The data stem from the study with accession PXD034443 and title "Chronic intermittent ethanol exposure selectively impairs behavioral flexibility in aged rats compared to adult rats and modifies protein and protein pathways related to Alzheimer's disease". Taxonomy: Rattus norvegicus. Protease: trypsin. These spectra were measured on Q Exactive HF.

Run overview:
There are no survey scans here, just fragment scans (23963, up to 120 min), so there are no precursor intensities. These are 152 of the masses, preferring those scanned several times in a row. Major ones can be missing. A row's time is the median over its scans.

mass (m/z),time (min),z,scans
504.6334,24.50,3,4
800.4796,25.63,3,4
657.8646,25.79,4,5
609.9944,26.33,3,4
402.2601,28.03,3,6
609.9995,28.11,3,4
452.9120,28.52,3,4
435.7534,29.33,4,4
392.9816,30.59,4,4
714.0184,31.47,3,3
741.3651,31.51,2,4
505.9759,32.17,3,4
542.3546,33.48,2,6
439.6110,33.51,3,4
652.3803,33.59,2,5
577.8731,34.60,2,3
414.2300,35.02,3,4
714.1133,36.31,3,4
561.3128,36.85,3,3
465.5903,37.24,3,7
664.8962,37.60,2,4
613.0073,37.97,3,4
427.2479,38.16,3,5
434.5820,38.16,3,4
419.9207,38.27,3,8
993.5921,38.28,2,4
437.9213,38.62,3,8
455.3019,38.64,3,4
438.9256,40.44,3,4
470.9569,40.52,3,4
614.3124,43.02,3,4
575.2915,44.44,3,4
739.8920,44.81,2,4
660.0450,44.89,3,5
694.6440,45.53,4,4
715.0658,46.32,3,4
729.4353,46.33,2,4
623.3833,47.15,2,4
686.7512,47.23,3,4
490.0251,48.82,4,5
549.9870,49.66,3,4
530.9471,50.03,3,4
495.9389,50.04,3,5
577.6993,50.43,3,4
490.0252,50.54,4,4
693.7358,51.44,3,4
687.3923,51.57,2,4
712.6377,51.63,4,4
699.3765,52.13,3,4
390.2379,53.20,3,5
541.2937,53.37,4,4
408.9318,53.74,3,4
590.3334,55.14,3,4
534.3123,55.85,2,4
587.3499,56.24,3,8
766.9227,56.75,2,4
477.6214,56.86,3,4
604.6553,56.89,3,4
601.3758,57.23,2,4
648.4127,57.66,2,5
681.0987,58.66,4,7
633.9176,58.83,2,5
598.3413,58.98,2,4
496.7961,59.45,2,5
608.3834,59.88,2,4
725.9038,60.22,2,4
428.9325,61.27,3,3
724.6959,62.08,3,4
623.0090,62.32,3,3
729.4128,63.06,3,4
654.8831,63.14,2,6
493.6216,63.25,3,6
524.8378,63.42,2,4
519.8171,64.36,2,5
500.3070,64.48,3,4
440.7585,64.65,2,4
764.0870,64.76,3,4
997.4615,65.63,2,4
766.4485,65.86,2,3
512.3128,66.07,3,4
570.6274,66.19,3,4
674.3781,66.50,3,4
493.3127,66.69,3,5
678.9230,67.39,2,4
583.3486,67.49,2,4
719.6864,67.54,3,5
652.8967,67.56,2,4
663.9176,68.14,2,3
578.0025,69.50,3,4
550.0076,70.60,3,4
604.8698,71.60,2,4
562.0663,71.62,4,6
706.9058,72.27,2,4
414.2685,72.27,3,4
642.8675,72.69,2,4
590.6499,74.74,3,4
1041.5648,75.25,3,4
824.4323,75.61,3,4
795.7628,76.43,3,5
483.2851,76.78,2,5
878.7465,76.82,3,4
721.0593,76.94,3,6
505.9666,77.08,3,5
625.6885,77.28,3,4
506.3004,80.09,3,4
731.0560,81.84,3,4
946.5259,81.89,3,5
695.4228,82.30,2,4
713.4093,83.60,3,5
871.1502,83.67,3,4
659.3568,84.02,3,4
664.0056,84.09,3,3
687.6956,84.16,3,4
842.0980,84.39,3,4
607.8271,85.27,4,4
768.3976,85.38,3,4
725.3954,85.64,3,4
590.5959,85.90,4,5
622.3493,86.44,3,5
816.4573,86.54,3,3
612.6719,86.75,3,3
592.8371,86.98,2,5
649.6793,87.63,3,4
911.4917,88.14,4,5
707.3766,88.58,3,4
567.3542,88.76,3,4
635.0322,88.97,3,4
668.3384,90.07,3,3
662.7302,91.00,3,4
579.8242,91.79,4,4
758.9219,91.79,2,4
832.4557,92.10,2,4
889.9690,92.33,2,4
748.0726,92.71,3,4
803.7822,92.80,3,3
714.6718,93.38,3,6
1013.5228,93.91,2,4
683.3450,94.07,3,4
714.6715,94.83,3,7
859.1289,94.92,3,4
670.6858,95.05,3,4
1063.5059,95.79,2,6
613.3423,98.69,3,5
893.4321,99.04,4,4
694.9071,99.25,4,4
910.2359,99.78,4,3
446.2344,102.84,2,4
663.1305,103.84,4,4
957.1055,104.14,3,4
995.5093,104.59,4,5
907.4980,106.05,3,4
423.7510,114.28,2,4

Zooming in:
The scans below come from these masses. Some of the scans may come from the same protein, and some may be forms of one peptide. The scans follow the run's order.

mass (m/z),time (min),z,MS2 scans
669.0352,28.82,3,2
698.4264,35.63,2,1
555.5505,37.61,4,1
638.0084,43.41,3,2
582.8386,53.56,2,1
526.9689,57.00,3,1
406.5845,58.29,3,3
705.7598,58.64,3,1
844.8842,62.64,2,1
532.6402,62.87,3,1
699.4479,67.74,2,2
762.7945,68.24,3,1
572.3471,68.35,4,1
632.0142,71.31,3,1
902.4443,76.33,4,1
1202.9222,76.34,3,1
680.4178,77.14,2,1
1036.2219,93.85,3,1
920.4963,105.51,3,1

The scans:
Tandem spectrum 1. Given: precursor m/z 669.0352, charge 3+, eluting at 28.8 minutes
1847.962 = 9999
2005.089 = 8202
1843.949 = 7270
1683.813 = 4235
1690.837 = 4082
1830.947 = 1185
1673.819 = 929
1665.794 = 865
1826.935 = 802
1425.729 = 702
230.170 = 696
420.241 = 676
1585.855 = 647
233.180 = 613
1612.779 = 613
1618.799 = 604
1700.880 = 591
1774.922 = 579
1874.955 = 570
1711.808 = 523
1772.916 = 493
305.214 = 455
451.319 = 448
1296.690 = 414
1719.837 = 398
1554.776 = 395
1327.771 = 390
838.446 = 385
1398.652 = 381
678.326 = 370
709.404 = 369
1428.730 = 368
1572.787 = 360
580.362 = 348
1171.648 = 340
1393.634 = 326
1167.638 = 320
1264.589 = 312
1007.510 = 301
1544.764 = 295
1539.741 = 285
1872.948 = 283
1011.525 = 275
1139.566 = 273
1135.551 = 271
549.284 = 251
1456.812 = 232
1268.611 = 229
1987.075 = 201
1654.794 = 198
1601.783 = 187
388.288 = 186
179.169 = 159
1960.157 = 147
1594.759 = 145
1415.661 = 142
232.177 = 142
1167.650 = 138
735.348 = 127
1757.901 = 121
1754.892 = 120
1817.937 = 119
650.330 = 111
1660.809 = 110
Assigned peaks: {"305.21": "whole tag", "420.24": "b1", "451.32": "y1", "549.28": "b2", "580.36": "y2", "650.33": "a3", "678.33": "b3", "709.40": "y3", "735.35": "b4", "838.45": "y4", "1167.65": "b5", "1296.69": "b6", "1327.77": "y6", "1425.73": "b7", "1456.81": "y7", "1554.78": "b8", "1585.86": "y8", "2005.09": "precursor"}
Ranking:
  (+304.21)-DEEGK(+304.21)EEEK(+304.21) 0.90
From: Calnexin (Canx, P35565)

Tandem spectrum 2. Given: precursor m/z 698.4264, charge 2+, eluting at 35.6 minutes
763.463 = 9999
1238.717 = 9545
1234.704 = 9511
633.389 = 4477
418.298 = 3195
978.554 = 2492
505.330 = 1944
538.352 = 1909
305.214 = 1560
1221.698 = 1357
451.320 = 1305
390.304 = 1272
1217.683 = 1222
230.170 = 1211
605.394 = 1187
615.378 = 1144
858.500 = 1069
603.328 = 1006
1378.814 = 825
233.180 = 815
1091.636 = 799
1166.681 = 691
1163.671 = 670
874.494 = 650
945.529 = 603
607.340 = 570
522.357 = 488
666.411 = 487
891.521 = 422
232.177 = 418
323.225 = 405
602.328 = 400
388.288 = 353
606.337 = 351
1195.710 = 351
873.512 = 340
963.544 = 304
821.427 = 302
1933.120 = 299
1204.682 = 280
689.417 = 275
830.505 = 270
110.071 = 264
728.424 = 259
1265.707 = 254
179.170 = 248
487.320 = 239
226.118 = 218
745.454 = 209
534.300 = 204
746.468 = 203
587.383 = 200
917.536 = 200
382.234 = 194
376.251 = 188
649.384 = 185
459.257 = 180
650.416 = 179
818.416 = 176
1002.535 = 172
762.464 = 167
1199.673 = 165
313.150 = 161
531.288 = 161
Assigned peaks: {"226.12": "int QP", "305.21": "whole tag", "313.15": "int SQP", "382.23": "y4++", "390.30": "a1", "418.30": "b1", "451.32": "y1", "487.32": "b2-H2O", "505.33": "b2", "538.35": "y2", "605.39": "a3", "615.38": "b3-H2O", "633.39": "b3", "649.38": "y3-NH3", "666.41": "y3", "689.42": "precursor-H2O++", "745.45": "y4-H2O", "763.46": "y4", "830.51": "a5", "858.50": "b5", "873.51": "y5-H2O", "874.49": "y5-NH3", "891.52": "y5", "917.54": "a6", "945.53": "b6", "978.55": "y6"}
Ranking:
  (+304.21)-LSQPQSK(+304.21) 0.99
From: NFKB inhibitor interacting Ras-like 1 (Nkiras1, A0A8I6APQ3)

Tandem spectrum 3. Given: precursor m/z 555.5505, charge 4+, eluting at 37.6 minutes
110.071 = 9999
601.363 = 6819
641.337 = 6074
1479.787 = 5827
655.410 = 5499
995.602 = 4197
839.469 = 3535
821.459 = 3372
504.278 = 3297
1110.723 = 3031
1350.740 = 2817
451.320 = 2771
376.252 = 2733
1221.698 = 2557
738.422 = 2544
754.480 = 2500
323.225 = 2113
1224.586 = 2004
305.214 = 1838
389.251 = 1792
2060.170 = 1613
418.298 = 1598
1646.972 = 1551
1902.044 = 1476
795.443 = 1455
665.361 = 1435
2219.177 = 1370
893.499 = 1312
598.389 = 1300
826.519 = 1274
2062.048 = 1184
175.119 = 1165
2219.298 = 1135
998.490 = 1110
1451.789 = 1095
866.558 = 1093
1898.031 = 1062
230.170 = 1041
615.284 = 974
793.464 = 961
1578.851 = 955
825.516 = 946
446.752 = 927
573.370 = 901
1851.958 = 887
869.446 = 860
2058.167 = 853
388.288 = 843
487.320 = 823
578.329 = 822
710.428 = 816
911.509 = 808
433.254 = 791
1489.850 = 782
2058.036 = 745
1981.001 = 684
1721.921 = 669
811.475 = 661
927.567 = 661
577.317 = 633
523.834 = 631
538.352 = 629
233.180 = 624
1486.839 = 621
Assigned peaks: {"110.07": "immonium H", "175.12": "y1", "305.21": "whole tag", "389.25": "y3", "504.28": "y4", "641.34": "y5", "866.56": "b2", "869.45": "y7", "995.60": "b3", "998.49": "y8", "1221.70": "b5", "1224.59": "y10", "1350.74": "b6", "1451.79": "a7", "1479.79": "b7", "1578.85": "b8", "2219.18": "precursor"}
Ranking:
  (+304.21)-EK(+304.21)EPEEEVHDLTR 0.99
From: FERM domain containing kindlin 3 (Fermt3, B2GVB9)

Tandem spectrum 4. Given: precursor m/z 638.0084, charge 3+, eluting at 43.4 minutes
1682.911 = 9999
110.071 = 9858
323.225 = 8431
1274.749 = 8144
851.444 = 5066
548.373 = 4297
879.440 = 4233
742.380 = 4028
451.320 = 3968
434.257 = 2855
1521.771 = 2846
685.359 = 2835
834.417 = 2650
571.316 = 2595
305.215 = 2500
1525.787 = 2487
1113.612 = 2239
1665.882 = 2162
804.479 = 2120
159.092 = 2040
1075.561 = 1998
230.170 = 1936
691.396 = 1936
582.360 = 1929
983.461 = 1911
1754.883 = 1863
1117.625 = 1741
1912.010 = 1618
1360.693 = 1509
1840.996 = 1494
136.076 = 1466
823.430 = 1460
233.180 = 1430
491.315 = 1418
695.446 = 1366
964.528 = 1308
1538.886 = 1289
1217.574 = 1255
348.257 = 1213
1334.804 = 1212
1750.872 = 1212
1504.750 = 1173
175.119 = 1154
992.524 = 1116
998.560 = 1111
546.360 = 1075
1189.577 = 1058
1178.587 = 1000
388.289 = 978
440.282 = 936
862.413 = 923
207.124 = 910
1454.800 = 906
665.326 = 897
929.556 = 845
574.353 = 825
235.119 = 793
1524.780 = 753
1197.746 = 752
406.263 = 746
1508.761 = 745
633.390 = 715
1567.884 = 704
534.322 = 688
Assigned peaks: {"110.07": "immonium H", "305.22": "whole tag", "406.26": "b1", "451.32": "y1", "574.35": "b3-H2O", "582.36": "y2", "695.45": "y3", "823.43": "b5", "929.56": "y5", "983.46": "b6", "1189.58": "a8", "1217.57": "b8", "1912.01": "precursor"}
Ranking:
  (+304.21)-TVSC(+57.02)AC(+57.02)PHLMK(+304.21) 0.99
From: Prolow-density lipoprotein receptor-related protein 1 (Lrp1, G3V928)

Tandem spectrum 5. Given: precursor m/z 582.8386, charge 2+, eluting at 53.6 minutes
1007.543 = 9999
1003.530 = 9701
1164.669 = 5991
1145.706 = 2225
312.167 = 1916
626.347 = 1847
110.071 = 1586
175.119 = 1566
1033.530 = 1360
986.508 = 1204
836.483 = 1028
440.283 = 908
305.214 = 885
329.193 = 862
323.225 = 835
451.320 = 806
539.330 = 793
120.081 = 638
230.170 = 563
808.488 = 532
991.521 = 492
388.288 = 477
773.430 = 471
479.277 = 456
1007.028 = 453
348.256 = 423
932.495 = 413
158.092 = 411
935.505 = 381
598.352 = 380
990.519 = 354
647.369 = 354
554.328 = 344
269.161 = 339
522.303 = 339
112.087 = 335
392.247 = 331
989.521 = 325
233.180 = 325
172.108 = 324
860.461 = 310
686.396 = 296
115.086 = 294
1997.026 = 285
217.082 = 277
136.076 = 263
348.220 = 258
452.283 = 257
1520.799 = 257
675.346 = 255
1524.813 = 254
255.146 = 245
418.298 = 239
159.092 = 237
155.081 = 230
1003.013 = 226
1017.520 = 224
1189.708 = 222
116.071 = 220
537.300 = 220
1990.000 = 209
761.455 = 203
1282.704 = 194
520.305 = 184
Assigned peaks: {"112.09": "immonium R-NH3", "120.08": "immonium F", "158.09": "y1-NH3", "175.12": "y1", "305.21": "whole tag", "312.17": "y3-NH3", "329.19": "y3", "392.25": "b1", "479.28": "b2", "522.30": "y5-NH3", "539.33": "y5", "598.35": "a3", "626.35": "b3", "686.40": "y6", "773.43": "y7", "808.49": "a5", "836.48": "b5", "1164.67": "precursor"}
Ranking:
  (+304.21)-SSFPLPGR 0.99
From: NFKB inhibitor interacting Ras-like 1 (Nkiras1, A0A8I6APQ3)

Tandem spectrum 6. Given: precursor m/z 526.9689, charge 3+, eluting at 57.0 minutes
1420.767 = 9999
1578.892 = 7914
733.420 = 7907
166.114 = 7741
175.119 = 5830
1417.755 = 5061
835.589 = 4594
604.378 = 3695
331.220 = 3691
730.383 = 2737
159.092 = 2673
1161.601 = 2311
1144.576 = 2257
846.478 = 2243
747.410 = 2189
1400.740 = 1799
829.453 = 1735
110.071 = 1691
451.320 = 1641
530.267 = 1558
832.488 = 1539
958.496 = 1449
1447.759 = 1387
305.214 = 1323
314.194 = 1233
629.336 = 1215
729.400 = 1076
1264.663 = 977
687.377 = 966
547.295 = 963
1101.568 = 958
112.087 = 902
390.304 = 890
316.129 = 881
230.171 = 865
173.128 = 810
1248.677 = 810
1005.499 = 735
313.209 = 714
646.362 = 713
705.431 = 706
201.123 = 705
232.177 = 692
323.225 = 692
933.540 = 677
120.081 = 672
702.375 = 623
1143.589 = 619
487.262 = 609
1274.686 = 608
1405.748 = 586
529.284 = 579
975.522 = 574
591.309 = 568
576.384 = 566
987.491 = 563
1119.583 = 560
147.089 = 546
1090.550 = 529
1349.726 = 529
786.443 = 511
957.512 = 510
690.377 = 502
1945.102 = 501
Assigned peaks: {"112.09": "immonium R-NH3", "159.09": "immonium W", "166.11": "y2++", "173.13": "int VT-CO", "175.12": "y1", "201.12": "int VT", "305.21": "whole tag", "313.21": "y2-H2O", "314.19": "y2-NH3", "316.13": "int WE", "331.22": "y2", "390.30": "a1", "529.28": "y4-H2O", "530.27": "y4-NH3", "547.30": "y4", "576.38": "a2", "604.38": "b2", "629.34": "y5-NH3", "646.36": "y5", "705.43": "a3", "729.40": "y6-H2O", "730.38": "y6-NH3", "733.42": "b3", "747.41": "y6", "829.45": "y7-NH3", "832.49": "b4", "846.48": "y7", "933.54": "b5", "957.51": "y8-H2O", "958.50": "y8-NH3", "975.52": "y8", "1143.59": "y9-H2O", "1144.58": "y9-NH3", "1161.60": "y9", "1248.68": "b8", "1578.89": "precursor"}
Ranking:
  (+304.21)-LWEVTVTDRR 0.99
From: NFKB inhibitor interacting Ras-like 1 (Nkiras1, A0A8I6APQ3)

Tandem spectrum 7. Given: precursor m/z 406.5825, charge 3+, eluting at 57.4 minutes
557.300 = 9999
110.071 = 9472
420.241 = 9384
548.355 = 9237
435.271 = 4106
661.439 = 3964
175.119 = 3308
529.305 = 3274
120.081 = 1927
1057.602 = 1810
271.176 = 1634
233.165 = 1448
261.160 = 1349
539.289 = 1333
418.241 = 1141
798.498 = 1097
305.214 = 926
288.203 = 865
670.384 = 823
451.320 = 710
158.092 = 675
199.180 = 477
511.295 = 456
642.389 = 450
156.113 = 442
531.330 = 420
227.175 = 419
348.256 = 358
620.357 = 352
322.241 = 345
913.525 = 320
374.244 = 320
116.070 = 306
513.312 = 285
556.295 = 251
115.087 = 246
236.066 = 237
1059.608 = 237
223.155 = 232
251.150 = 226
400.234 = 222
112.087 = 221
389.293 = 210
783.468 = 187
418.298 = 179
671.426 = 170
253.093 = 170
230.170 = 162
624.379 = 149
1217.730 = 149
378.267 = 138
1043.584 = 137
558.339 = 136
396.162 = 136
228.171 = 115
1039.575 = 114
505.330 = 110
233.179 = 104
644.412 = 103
Assigned peaks: {"110.07": "immonium H", "112.09": "immonium R-NH3", "120.08": "immonium F", "158.09": "y1-NH3", "175.12": "y1", "199.18": "int LL-CO", "223.16": "int HL-CO", "227.18": "int LL", "233.17": "int LF-CO", "251.15": "int HL", "261.16": "int LF", "271.18": "y2-NH3", "288.20": "y2", "305.21": "whole tag", "374.24": "int LLF", "418.24": "y3-NH3", "420.24": "b1", "435.27": "y3", "513.31": "b6-H2O++", "529.31": "a2", "531.33": "y4-NH3", "539.29": "b2-H2O", "548.36": "y4", "557.30": "b2", "642.39": "a3", "644.41": "y5-NH3", "661.44": "y5", "670.38": "b3", "783.47": "b4", "798.50": "y6", "1217.73": "precursor"}
Ranking:
  (+304.21)-DHLLFLR 0.99
From: NBAS subunit of NRZ tethering complex (Nbas, F1M0U5)

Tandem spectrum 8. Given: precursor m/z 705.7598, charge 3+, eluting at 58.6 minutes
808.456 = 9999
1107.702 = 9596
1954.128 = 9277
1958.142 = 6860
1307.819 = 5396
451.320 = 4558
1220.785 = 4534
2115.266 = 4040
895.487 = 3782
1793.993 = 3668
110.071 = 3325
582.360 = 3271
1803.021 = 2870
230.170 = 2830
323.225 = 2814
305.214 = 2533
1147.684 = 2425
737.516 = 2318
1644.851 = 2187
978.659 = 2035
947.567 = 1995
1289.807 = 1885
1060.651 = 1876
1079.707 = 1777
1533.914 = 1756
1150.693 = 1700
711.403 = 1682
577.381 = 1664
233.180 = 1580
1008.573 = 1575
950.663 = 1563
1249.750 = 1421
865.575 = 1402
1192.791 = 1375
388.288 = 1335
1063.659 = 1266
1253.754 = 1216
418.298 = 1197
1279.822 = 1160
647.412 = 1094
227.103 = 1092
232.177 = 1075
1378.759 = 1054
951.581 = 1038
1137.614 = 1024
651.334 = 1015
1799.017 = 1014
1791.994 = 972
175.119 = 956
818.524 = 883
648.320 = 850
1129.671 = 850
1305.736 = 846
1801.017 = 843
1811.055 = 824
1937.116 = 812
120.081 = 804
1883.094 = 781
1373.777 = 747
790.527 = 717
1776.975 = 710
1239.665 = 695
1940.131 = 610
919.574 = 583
Assigned peaks: {"227.10": "int PE", "305.21": "whole tag", "451.32": "y1", "582.36": "y2", "711.40": "y3", "737.52": "b1", "808.46": "y4", "865.58": "b3", "895.49": "y5", "950.66": "a4", "978.66": "b4", "1008.57": "y6", "1079.71": "a5", "1107.70": "b5", "1137.61": "y7", "1192.79": "a6", "1220.79": "b6", "1279.82": "a7", "1289.81": "b7-H2O", "1307.82": "b7", "1378.76": "y10", "1533.91": "b9", "2115.27": "precursor"}
Ranking:
  (+304.21)-K(+304.21)AGLELSPEMK(+304.21) 0.99
From: Calbindin (Calb1, P07171)

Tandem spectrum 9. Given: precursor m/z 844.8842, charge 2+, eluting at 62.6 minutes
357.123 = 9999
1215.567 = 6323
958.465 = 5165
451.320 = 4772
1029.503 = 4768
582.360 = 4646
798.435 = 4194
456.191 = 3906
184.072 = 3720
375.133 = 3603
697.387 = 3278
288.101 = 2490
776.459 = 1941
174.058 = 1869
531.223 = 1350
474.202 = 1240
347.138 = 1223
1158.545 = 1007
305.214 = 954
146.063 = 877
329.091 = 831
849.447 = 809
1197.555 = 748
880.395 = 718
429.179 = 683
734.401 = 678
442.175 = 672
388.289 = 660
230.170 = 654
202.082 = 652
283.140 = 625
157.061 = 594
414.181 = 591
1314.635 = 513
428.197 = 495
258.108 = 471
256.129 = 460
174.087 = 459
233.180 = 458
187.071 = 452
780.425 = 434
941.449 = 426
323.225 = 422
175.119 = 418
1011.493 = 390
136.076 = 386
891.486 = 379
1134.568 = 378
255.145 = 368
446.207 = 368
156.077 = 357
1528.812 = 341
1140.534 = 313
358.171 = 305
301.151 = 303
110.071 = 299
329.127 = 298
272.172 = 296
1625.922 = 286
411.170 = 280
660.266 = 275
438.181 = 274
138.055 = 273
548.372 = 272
Assigned peaks: {"146.06": "a1", "174.06": "b1", "174.09": "int NS-CO", "184.07": "int NS-H2O", "187.07": "int GE", "202.08": "int NS", "258.11": "int GEA", "283.14": "int NSV-H2O", "288.10": "b2", "301.15": "int NSV", "305.21": "whole tag", "347.14": "a3", "357.12": "b3-H2O", "358.17": "int NSVG", "375.13": "b3", "446.21": "a4", "451.32": "y1", "456.19": "b4-H2O", "474.20": "b4", "531.22": "b5", "582.36": "y2", "660.27": "b6", "697.39": "y3", "780.43": "y4-H2O", "798.44": "y4", "958.47": "y5", "1011.49": "y6-H2O", "1029.50": "y6", "1140.53": "y7-H2O", "1158.55": "y7", "1197.56": "y8-H2O", "1215.57": "y8", "1314.64": "y9"}
Ranking:
  (+42.01)-MNSVGEAC(+57.02)TDMK(+304.21) 0.99
From: RCG21156 (Triap1, A6J1U8)

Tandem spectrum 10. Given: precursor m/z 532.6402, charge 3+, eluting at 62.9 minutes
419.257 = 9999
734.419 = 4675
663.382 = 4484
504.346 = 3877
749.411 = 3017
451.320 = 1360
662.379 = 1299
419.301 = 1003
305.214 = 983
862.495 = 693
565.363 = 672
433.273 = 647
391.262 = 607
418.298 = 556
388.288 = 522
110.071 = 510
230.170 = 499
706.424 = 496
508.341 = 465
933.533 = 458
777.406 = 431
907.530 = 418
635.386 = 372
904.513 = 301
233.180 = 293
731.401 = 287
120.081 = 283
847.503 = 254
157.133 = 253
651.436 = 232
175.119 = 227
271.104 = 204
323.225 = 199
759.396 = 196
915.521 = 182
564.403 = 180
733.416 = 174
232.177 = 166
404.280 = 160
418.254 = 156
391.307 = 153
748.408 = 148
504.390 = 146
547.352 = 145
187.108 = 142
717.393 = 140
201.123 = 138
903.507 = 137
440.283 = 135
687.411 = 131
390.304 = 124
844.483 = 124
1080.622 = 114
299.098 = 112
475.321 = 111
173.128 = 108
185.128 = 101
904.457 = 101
Assigned peaks: {"157.13": "int AL-CO", "173.13": "int LS-CO", "185.13": "int AL", "201.12": "int LS", "299.10": "int SD(-18.01)GG", "305.21": "whole tag", "391.26": "a1", "419.26": "b1", "451.32": "y1", "504.35": "a2", "508.34": "y2", "547.35": "y3-H2O", "565.36": "y3", "635.39": "a3", "662.38": "y4", "663.38": "b3", "706.42": "a4", "717.39": "b4-NH3", "731.40": "y5-H2O", "734.42": "b4", "749.41": "y5", "844.48": "y6-H2O", "847.50": "b5", "862.50": "y6", "915.52": "y7-H2O", "933.53": "y7"}
Ranking:
  (+304.21)-NIMALSD(-18.01)GGK(+304.21) 0.85
  (+304.21)-NIMALS(-18.01)DGGK(+304.21) 0.05
From: Calbindin (Calb1, P07171)

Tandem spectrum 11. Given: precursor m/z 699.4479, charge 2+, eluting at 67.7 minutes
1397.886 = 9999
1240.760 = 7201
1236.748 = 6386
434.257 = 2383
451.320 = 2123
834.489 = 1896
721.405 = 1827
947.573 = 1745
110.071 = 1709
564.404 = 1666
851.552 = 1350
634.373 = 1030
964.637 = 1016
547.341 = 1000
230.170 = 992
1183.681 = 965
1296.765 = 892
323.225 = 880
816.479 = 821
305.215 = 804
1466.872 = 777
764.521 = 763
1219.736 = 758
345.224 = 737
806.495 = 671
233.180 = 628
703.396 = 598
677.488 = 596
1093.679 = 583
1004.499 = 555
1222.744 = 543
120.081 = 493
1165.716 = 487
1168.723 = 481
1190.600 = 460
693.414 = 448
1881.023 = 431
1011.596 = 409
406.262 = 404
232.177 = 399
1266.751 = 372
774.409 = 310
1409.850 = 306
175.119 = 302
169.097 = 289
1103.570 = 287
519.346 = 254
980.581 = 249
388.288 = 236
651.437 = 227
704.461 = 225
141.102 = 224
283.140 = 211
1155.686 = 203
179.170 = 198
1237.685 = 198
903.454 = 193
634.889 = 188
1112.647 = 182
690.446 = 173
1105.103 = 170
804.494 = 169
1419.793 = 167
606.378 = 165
Assigned peaks: {"305.22": "whole tag", "406.26": "a1", "434.26": "b1", "451.32": "y1", "519.35": "a2", "547.34": "b2", "564.40": "y2", "606.38": "a3", "634.37": "b3", "677.49": "y3", "690.45": "precursor-H2O++", "693.41": "a4", "703.40": "b4-H2O", "721.41": "b4", "764.52": "y4", "806.50": "a5", "816.48": "b5-H2O", "834.49": "b5", "851.55": "y5", "947.57": "b6", "964.64": "y6", "1397.89": "precursor"}
Ranking:
  (+304.21)-EISSILK(+304.21) 0.85
  (+304.21)-ELSSILK(+304.21) 0.05
From: Centrosomal protein 170B (Cep170b, D4A1G8)

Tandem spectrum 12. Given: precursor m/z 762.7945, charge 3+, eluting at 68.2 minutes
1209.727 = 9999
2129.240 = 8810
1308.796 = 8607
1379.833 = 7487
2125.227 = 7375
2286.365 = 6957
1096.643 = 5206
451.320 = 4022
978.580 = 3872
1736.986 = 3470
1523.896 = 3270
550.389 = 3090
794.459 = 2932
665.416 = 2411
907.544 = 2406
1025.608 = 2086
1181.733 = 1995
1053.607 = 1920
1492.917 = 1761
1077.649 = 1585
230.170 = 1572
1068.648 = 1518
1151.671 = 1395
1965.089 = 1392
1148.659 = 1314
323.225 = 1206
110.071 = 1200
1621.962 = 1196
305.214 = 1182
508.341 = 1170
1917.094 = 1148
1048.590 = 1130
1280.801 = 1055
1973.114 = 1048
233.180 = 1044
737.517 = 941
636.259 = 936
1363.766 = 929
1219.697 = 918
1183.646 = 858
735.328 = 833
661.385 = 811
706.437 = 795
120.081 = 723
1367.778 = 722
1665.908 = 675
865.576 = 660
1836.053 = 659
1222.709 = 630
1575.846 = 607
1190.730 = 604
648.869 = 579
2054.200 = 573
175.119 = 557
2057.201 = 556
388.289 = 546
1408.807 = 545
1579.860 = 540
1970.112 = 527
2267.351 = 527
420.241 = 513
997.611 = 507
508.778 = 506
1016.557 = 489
Assigned peaks: {"305.21": "whole tag", "451.32": "y1", "550.39": "y2", "665.42": "y3", "737.52": "b1", "794.46": "y4", "865.58": "b2", "907.54": "y5", "978.58": "y6", "997.61": "a3", "1025.61": "b3", "1068.65": "a4", "1077.65": "y7", "1096.64": "b4", "1181.73": "a5", "1190.73": "y8", "1209.73": "b5", "1280.80": "a6", "1308.80": "b6", "1379.83": "b7", "1492.92": "b8", "1621.96": "b9", "1736.99": "b10", "1836.05": "b11", "2286.37": "precursor"}
Ranking:
  (+304.21)-K(+304.21)QC(+57.02)ALVALEDVK(+304.21) 0.99
From: 6-phosphofructo-2-kinase/fructose-2,6-bisphosphatase 2 (Pfkfb2, Q9JJH5)

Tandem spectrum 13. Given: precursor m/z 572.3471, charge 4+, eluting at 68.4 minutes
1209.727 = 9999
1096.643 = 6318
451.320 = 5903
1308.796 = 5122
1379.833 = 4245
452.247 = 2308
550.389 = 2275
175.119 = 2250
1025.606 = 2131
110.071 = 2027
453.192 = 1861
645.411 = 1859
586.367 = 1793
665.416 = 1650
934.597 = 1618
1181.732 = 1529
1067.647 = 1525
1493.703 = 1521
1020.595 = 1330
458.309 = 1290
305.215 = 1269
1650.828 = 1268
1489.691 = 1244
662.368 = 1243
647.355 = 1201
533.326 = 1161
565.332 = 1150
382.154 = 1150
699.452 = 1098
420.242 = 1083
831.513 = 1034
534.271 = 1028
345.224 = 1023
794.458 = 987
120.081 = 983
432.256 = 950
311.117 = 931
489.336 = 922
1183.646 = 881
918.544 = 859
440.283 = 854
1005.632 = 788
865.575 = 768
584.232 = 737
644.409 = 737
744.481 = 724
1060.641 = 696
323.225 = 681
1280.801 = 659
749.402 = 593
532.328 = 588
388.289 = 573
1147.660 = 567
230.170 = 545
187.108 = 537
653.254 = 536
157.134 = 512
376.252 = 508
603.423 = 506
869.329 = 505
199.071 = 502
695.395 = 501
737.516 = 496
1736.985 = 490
The same neutral mass as scan 12, at another charge and at about the same time. The peaks in common include scan 12's b5, b6, b7, b10, y1, y2, y3 and y4.
Assigned peaks: {"305.22": "whole tag", "451.32": "y1", "550.39": "y2", "665.42": "y3", "737.52": "b1", "794.46": "y4", "865.58": "b2", "1025.61": "b3", "1096.64": "b4", "1181.73": "a5", "1209.73": "b5", "1280.80": "a6", "1308.80": "b6", "1379.83": "b7", "1736.99": "b10"}
Ranking:
  (+304.21)-K(+304.21)QC(+57.02)ALVALEDVK(+304.21) 0.99
From: 6-phosphofructo-2-kinase/fructose-2,6-bisphosphatase 2 (Pfkfb2, Q9JJH5)

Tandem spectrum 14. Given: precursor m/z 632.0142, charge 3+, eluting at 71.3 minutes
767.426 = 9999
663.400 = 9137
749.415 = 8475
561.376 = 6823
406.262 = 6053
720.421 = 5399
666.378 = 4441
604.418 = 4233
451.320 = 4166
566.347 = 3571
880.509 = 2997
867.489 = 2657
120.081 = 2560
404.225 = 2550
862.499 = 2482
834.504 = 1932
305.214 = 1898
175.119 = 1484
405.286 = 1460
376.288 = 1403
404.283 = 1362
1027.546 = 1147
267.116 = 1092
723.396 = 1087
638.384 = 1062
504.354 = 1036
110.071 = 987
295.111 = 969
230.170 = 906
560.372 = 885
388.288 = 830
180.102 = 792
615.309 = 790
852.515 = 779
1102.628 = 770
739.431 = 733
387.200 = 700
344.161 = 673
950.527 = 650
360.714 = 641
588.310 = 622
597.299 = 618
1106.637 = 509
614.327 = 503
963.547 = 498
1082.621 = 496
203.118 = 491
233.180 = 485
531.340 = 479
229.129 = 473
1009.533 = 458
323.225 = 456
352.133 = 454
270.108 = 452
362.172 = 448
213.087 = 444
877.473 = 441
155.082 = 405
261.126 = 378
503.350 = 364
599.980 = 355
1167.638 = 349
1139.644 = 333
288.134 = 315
Assigned peaks: {"120.08": "immonium F", "155.08": "int GP", "213.09": "int PD", "261.13": "int IM(+15.99)", "267.12": "int M(+15.99)F-CO", "270.11": "int GPD", "295.11": "int M(+15.99)F", "305.21": "whole tag", "344.16": "int PYT-H2O", "352.13": "int M(+15.99)FG", "360.71": "y4++", "362.17": "int PYT", "406.26": "b1", "451.32": "y1", "566.35": "y2", "638.38": "a3", "663.40": "y3", "666.38": "b3", "720.42": "y4", "739.43": "a4", "749.42": "b4-H2O", "767.43": "b4", "852.52": "a5", "862.50": "b5-H2O", "867.49": "y5", "880.51": "b5", "950.53": "y6-CH4SO", "963.55": "b6-CH4SO", "1009.53": "b6-H2O", "1027.55": "b6", "1167.64": "b8-CH4SO"}
Ranking:
  (+304.21)-TPYTIM(+15.99)FGPDK(+304.21) 0.99
From: Calnexin (Canx, P35565)

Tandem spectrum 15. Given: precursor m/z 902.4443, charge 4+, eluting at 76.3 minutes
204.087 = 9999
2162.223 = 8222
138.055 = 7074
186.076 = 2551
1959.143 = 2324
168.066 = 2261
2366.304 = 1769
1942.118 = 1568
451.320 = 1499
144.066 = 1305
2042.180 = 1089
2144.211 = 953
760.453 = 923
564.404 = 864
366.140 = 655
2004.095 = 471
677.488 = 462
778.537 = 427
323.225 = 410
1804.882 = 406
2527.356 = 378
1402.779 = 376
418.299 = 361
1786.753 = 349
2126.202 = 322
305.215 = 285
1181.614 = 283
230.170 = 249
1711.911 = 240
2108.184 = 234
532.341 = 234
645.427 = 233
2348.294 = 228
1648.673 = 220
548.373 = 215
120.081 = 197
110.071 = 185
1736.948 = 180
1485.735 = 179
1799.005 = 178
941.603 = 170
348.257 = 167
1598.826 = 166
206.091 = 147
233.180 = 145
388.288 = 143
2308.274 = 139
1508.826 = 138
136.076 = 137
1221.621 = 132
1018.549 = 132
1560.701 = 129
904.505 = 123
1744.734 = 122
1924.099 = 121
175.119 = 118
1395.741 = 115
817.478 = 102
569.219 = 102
Assigned peaks: {"136.08": "immonium Y", "138.06": "HexNAc fragment oxonium", "144.07": "HexNAc fragment oxonium", "168.07": "HexNAc-2H2O oxonium", "186.08": "HexNAc-H2O oxonium", "204.09": "HexNAc oxonium", "305.22": "whole tag", "366.14": "HexHexNAc oxonium", "418.30": "b1", "451.32": "y1", "532.34": "b2", "564.40": "y2", "645.43": "b3", "677.49": "y3", "760.45": "b4", "778.54": "y4", "817.48": "b5", "904.51": "b6", "941.60": "y5", "1018.55": "b7", "1181.61": "b8", "1395.74": "b10", "1508.83": "b11", "1959.14": "Y0", "2162.22": "Y1", "2308.27": "Y1+Fuc", "2527.36": "Y3"}
Ranking:
  (+304.21)-LNLDGSN(+1647.61)YTLLK(+304.21) 0.90
From: Prolow-density lipoprotein receptor-related protein 1 (Lrp1, G3V928)

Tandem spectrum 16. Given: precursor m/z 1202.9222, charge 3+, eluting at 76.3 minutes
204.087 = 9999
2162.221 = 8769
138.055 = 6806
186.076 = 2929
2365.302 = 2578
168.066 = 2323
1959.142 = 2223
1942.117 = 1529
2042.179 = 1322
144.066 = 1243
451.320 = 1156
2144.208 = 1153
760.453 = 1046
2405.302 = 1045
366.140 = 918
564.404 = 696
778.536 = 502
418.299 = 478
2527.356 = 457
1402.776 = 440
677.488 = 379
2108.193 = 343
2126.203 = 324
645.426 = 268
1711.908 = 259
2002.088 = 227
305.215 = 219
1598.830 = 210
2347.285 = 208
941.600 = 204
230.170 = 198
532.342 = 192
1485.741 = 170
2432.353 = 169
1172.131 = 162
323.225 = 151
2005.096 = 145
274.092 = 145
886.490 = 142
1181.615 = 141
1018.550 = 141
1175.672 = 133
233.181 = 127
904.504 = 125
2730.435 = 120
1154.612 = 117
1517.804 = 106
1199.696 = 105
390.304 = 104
Assigned peaks: {"138.06": "HexNAc fragment oxonium", "144.07": "HexNAc fragment oxonium", "168.07": "HexNAc-2H2O oxonium", "186.08": "HexNAc-H2O oxonium", "204.09": "HexNAc oxonium", "305.22": "whole tag", "366.14": "HexHexNAc oxonium", "390.30": "a1", "418.30": "b1", "451.32": "y1", "532.34": "b2", "564.40": "y2", "645.43": "b3", "677.49": "y3", "760.45": "b4", "778.54": "y4", "886.49": "b6-H2O", "904.50": "b6", "941.60": "y5", "1018.55": "b7", "1181.62": "b8", "1199.70": "y8", "1959.14": "Y0", "2162.22": "Y1", "2365.30": "Y2", "2527.36": "Y3"}
Ranking:
  (+304.21)-LNLDGSNYTLLK(+304.21), glycosylated (about 1648 Da of glycan, composition uncertain) 0.90
From: Prolow-density lipoprotein receptor-related protein 1 (Lrp1, G3V928)

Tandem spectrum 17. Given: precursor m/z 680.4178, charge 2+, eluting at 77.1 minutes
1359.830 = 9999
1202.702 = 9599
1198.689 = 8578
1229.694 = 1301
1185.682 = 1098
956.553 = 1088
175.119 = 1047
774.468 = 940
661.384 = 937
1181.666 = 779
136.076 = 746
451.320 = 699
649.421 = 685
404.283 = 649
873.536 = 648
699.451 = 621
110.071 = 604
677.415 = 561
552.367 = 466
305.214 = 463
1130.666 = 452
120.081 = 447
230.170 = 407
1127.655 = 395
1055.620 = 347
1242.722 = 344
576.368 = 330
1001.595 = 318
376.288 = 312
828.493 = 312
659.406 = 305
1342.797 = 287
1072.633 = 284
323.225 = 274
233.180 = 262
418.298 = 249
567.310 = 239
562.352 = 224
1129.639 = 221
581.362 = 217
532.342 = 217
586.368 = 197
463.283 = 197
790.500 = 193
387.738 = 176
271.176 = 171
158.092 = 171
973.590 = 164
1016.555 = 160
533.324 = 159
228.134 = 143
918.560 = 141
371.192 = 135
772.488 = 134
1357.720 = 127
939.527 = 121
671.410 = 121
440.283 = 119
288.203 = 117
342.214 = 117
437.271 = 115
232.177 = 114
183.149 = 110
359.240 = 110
Assigned peaks: {"158.09": "y1-NH3", "175.12": "y1", "271.18": "y2-NH3", "288.20": "y2", "305.21": "whole tag", "342.21": "y3-NH3", "359.24": "y3", "376.29": "a1", "404.28": "b1", "532.34": "b2", "586.37": "y5", "661.38": "b3", "671.41": "precursor-H2O++", "699.45": "y6", "774.47": "b4", "828.49": "y7", "873.54": "b5", "939.53": "y8-NH3", "956.55": "y8", "1001.60": "b6", "1072.63": "b7", "1359.83": "precursor"}
Ranking:
  (+304.21)-VQEIVQALR 0.99
From: Valine--tRNA ligase, mitochondrial (Vars2, Q6MG21)

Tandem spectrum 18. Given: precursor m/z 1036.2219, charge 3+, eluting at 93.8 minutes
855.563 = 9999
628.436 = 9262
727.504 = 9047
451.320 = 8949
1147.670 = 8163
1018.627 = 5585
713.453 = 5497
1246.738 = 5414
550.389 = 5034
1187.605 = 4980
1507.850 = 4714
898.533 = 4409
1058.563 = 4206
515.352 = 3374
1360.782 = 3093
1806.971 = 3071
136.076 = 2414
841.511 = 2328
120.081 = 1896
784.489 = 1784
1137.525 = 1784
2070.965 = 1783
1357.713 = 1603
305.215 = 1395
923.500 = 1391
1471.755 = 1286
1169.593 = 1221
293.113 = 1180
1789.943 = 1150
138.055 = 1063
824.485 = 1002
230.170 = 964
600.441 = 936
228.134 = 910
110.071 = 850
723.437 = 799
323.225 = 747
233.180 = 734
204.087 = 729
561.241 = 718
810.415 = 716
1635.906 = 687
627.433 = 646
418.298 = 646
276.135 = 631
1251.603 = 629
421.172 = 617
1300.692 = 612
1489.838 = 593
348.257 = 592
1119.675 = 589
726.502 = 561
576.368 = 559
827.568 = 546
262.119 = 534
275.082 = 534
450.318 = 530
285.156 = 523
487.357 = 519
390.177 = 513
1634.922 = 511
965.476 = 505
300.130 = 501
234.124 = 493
Assigned peaks: {"120.08": "immonium F", "136.08": "immonium Y", "228.13": "int VQ", "234.12": "int NF-CO", "262.12": "int NF", "275.08": "int C(+57.02)GG", "276.14": "int FQ", "285.16": "int NGI", "293.11": "int YE", "300.13": "int QNG", "305.22": "whole tag", "390.18": "int NFQ", "421.17": "int QYE", "451.32": "y1", "487.36": "a2", "515.35": "b2", "550.39": "y2", "600.44": "a3", "628.44": "b3", "713.45": "y3", "727.50": "b4", "784.49": "y4", "824.49": "y5-NH3", "827.57": "a5", "841.51": "y5", "855.56": "b5", "898.53": "y6", "1018.63": "b6", "1058.56": "y7", "1119.68": "a7", "1147.67": "b7", "1169.59": "y8-H2O", "1187.61": "y8", "1246.74": "b8", "1300.69": "y9", "1357.71": "y10", "1360.78": "b9", "1471.76": "y11", "1489.84": "b10-H2O", "1507.85": "b10", "1635.91": "b11", "1789.94": "b13-NH3", "1806.97": "b13"}
Ranking:
  (+304.21)-PLIVQYEVNFQNGIEC(+57.02)GGAYVK(+304.21) 0.99
From: Calnexin (Canx, P35565)

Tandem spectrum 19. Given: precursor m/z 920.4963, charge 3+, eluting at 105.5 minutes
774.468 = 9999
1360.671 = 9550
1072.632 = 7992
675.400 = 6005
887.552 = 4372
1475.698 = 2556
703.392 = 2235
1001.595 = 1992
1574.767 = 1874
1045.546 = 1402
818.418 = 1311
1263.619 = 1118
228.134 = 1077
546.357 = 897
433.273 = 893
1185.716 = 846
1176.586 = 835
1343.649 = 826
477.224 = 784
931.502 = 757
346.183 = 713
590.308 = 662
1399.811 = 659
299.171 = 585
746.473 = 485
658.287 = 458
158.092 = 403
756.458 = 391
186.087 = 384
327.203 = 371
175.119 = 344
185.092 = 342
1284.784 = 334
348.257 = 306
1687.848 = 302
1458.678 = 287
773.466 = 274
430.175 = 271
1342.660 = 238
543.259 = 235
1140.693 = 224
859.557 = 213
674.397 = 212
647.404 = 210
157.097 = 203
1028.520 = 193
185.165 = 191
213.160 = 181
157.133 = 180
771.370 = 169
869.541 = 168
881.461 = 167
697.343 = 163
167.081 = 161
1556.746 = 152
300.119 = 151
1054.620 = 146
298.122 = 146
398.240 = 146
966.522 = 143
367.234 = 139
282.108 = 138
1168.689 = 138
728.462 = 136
Assigned peaks: {"157.10": "int PS-CO", "158.09": "y1-NH3", "167.08": "int PS-H2O", "175.12": "y1", "185.09": "int PS", "185.17": "int VI-CO", "186.09": "int NA", "213.16": "int VI", "228.13": "int IN", "282.11": "int DPS-H2O", "299.17": "int INA", "300.12": "int DPS", "327.20": "int VIN", "346.18": "y3", "398.24": "int VINA", "430.18": "int PSMN", "433.27": "b1", "477.22": "y4", "543.26": "int PSMNL", "546.36": "b2", "590.31": "y5", "647.40": "a3", "658.29": "int PSMNLD", "675.40": "b3", "703.39": "y6", "746.47": "a4", "756.46": "b4-H2O", "774.47": "b4", "818.42": "y7", "859.56": "a5", "869.54": "b5-H2O", "887.55": "b5", "931.50": "y8", "1001.60": "b6", "1028.52": "y9-NH3", "1045.55": "y9", "1054.62": "b7-H2O", "1072.63": "b7", "1168.69": "b8-NH3", "1176.59": "y10", "1185.72": "b8", "1263.62": "y11", "1284.78": "b9", "1342.66": "y12-H2O", "1343.65": "y12-NH3", "1360.67": "y12", "1399.81": "b10", "1458.68": "y13-NH3", "1475.70": "y13", "1556.75": "y14-H2O", "1574.77": "y14", "1687.85": "y15"}
Ranking:
  (+304.21)-QLEVINAIVDPSMNLDLLMGNR 0.99
From: Centrosomal protein 170B (Cep170b, D4A1G8)

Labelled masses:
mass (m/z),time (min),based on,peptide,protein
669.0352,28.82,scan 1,(+304.21)-DEEGK(+304.21)EEEK(+304.21),Canx
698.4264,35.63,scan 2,(+304.21)-LSQPQSK(+304.21),Nkiras1
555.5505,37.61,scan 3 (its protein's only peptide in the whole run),(+304.21)-EK(+304.21)EPEEEVHDLTR,Fermt3 (rests on one peptide)
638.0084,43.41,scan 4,(+304.21)-TVSC(+57.02)AC(+57.02)PHLMK(+304.21),Lrp1
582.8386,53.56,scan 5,(+304.21)-SSFPLPGR,Nkiras1
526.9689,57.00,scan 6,(+304.21)-LWEVTVTDRR,Nkiras1
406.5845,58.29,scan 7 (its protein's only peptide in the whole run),(+304.21)-DHLLFLR,Nbas (rests on one peptide)
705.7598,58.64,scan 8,(+304.21)-K(+304.21)AGLELSPEMK(+304.21),Calb1
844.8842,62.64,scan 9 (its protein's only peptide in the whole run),(+42.01)-MNSVGEAC(+57.02)TDMK(+304.21),Triap1 (rests on one peptide)
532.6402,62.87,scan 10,(+304.21)-NIMALSD(-18.01)GGK(+304.21) (site uncertain),Calb1
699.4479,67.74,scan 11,(+304.21)-EISSILK(+304.21),Cep170b
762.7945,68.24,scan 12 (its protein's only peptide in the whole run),(+304.21)-K(+304.21)QC(+57.02)ALVALEDVK(+304.21),Pfkfb2 (rests on one peptide)
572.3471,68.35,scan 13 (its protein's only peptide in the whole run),(+304.21)-K(+304.21)QC(+57.02)ALVALEDVK(+304.21),Pfkfb2 (rests on one peptide)
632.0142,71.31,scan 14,(+304.21)-TPYTIM(+15.99)FGPDK(+304.21),Canx
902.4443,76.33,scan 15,(+304.21)-LNLDGSN(+1647.61)YTLLK(+304.21),Lrp1
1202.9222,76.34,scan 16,(+304.21)-LNLDGSNYTLLK(+304.21) plus an N-glycan near 1648 Da; its composition is open,Lrp1
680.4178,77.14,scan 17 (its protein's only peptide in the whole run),(+304.21)-VQEIVQALR,Vars2 (rests on one peptide)
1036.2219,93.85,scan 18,(+304.21)-PLIVQYEVNFQNGIEC(+57.02)GGAYVK(+304.21),Canx
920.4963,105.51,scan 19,(+304.21)-QLEVINAIVDPSMNLDLLMGNR,Cep170b

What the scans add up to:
- Scans 1, 14 and 18: 3 peptides of Calnexin (Canx, P35565). These scans cover residues 146-167, 184-194 and 527-535 of its 591 residues.
- Scans 2, 5 and 6: 3 peptides of NFKB inhibitor interacting Ras-like 1 (Nkiras1, A0A8I6APQ3). These scans cover residues 262-271 and 284-298 of its 308 residues.
- Scans 4, 15 and 16: 2 peptides of Prolow-density lipoprotein receptor-related protein 1 (Lrp1, G3V928). These scans cover residues 1561-1571 and 3043-3054 of its 4545 residues.
- Scans 8 and 10: 2 peptides of Calbindin (Calb1, P07171). These scans cover residues 49-59 and 237-246 of its 261 residues.
- Scans 11 and 19: 2 peptides of Centrosomal protein 170B (Cep170b, D4A1G8). These scans cover residues 1477-1483 and 1491-1512 of its 1575 residues.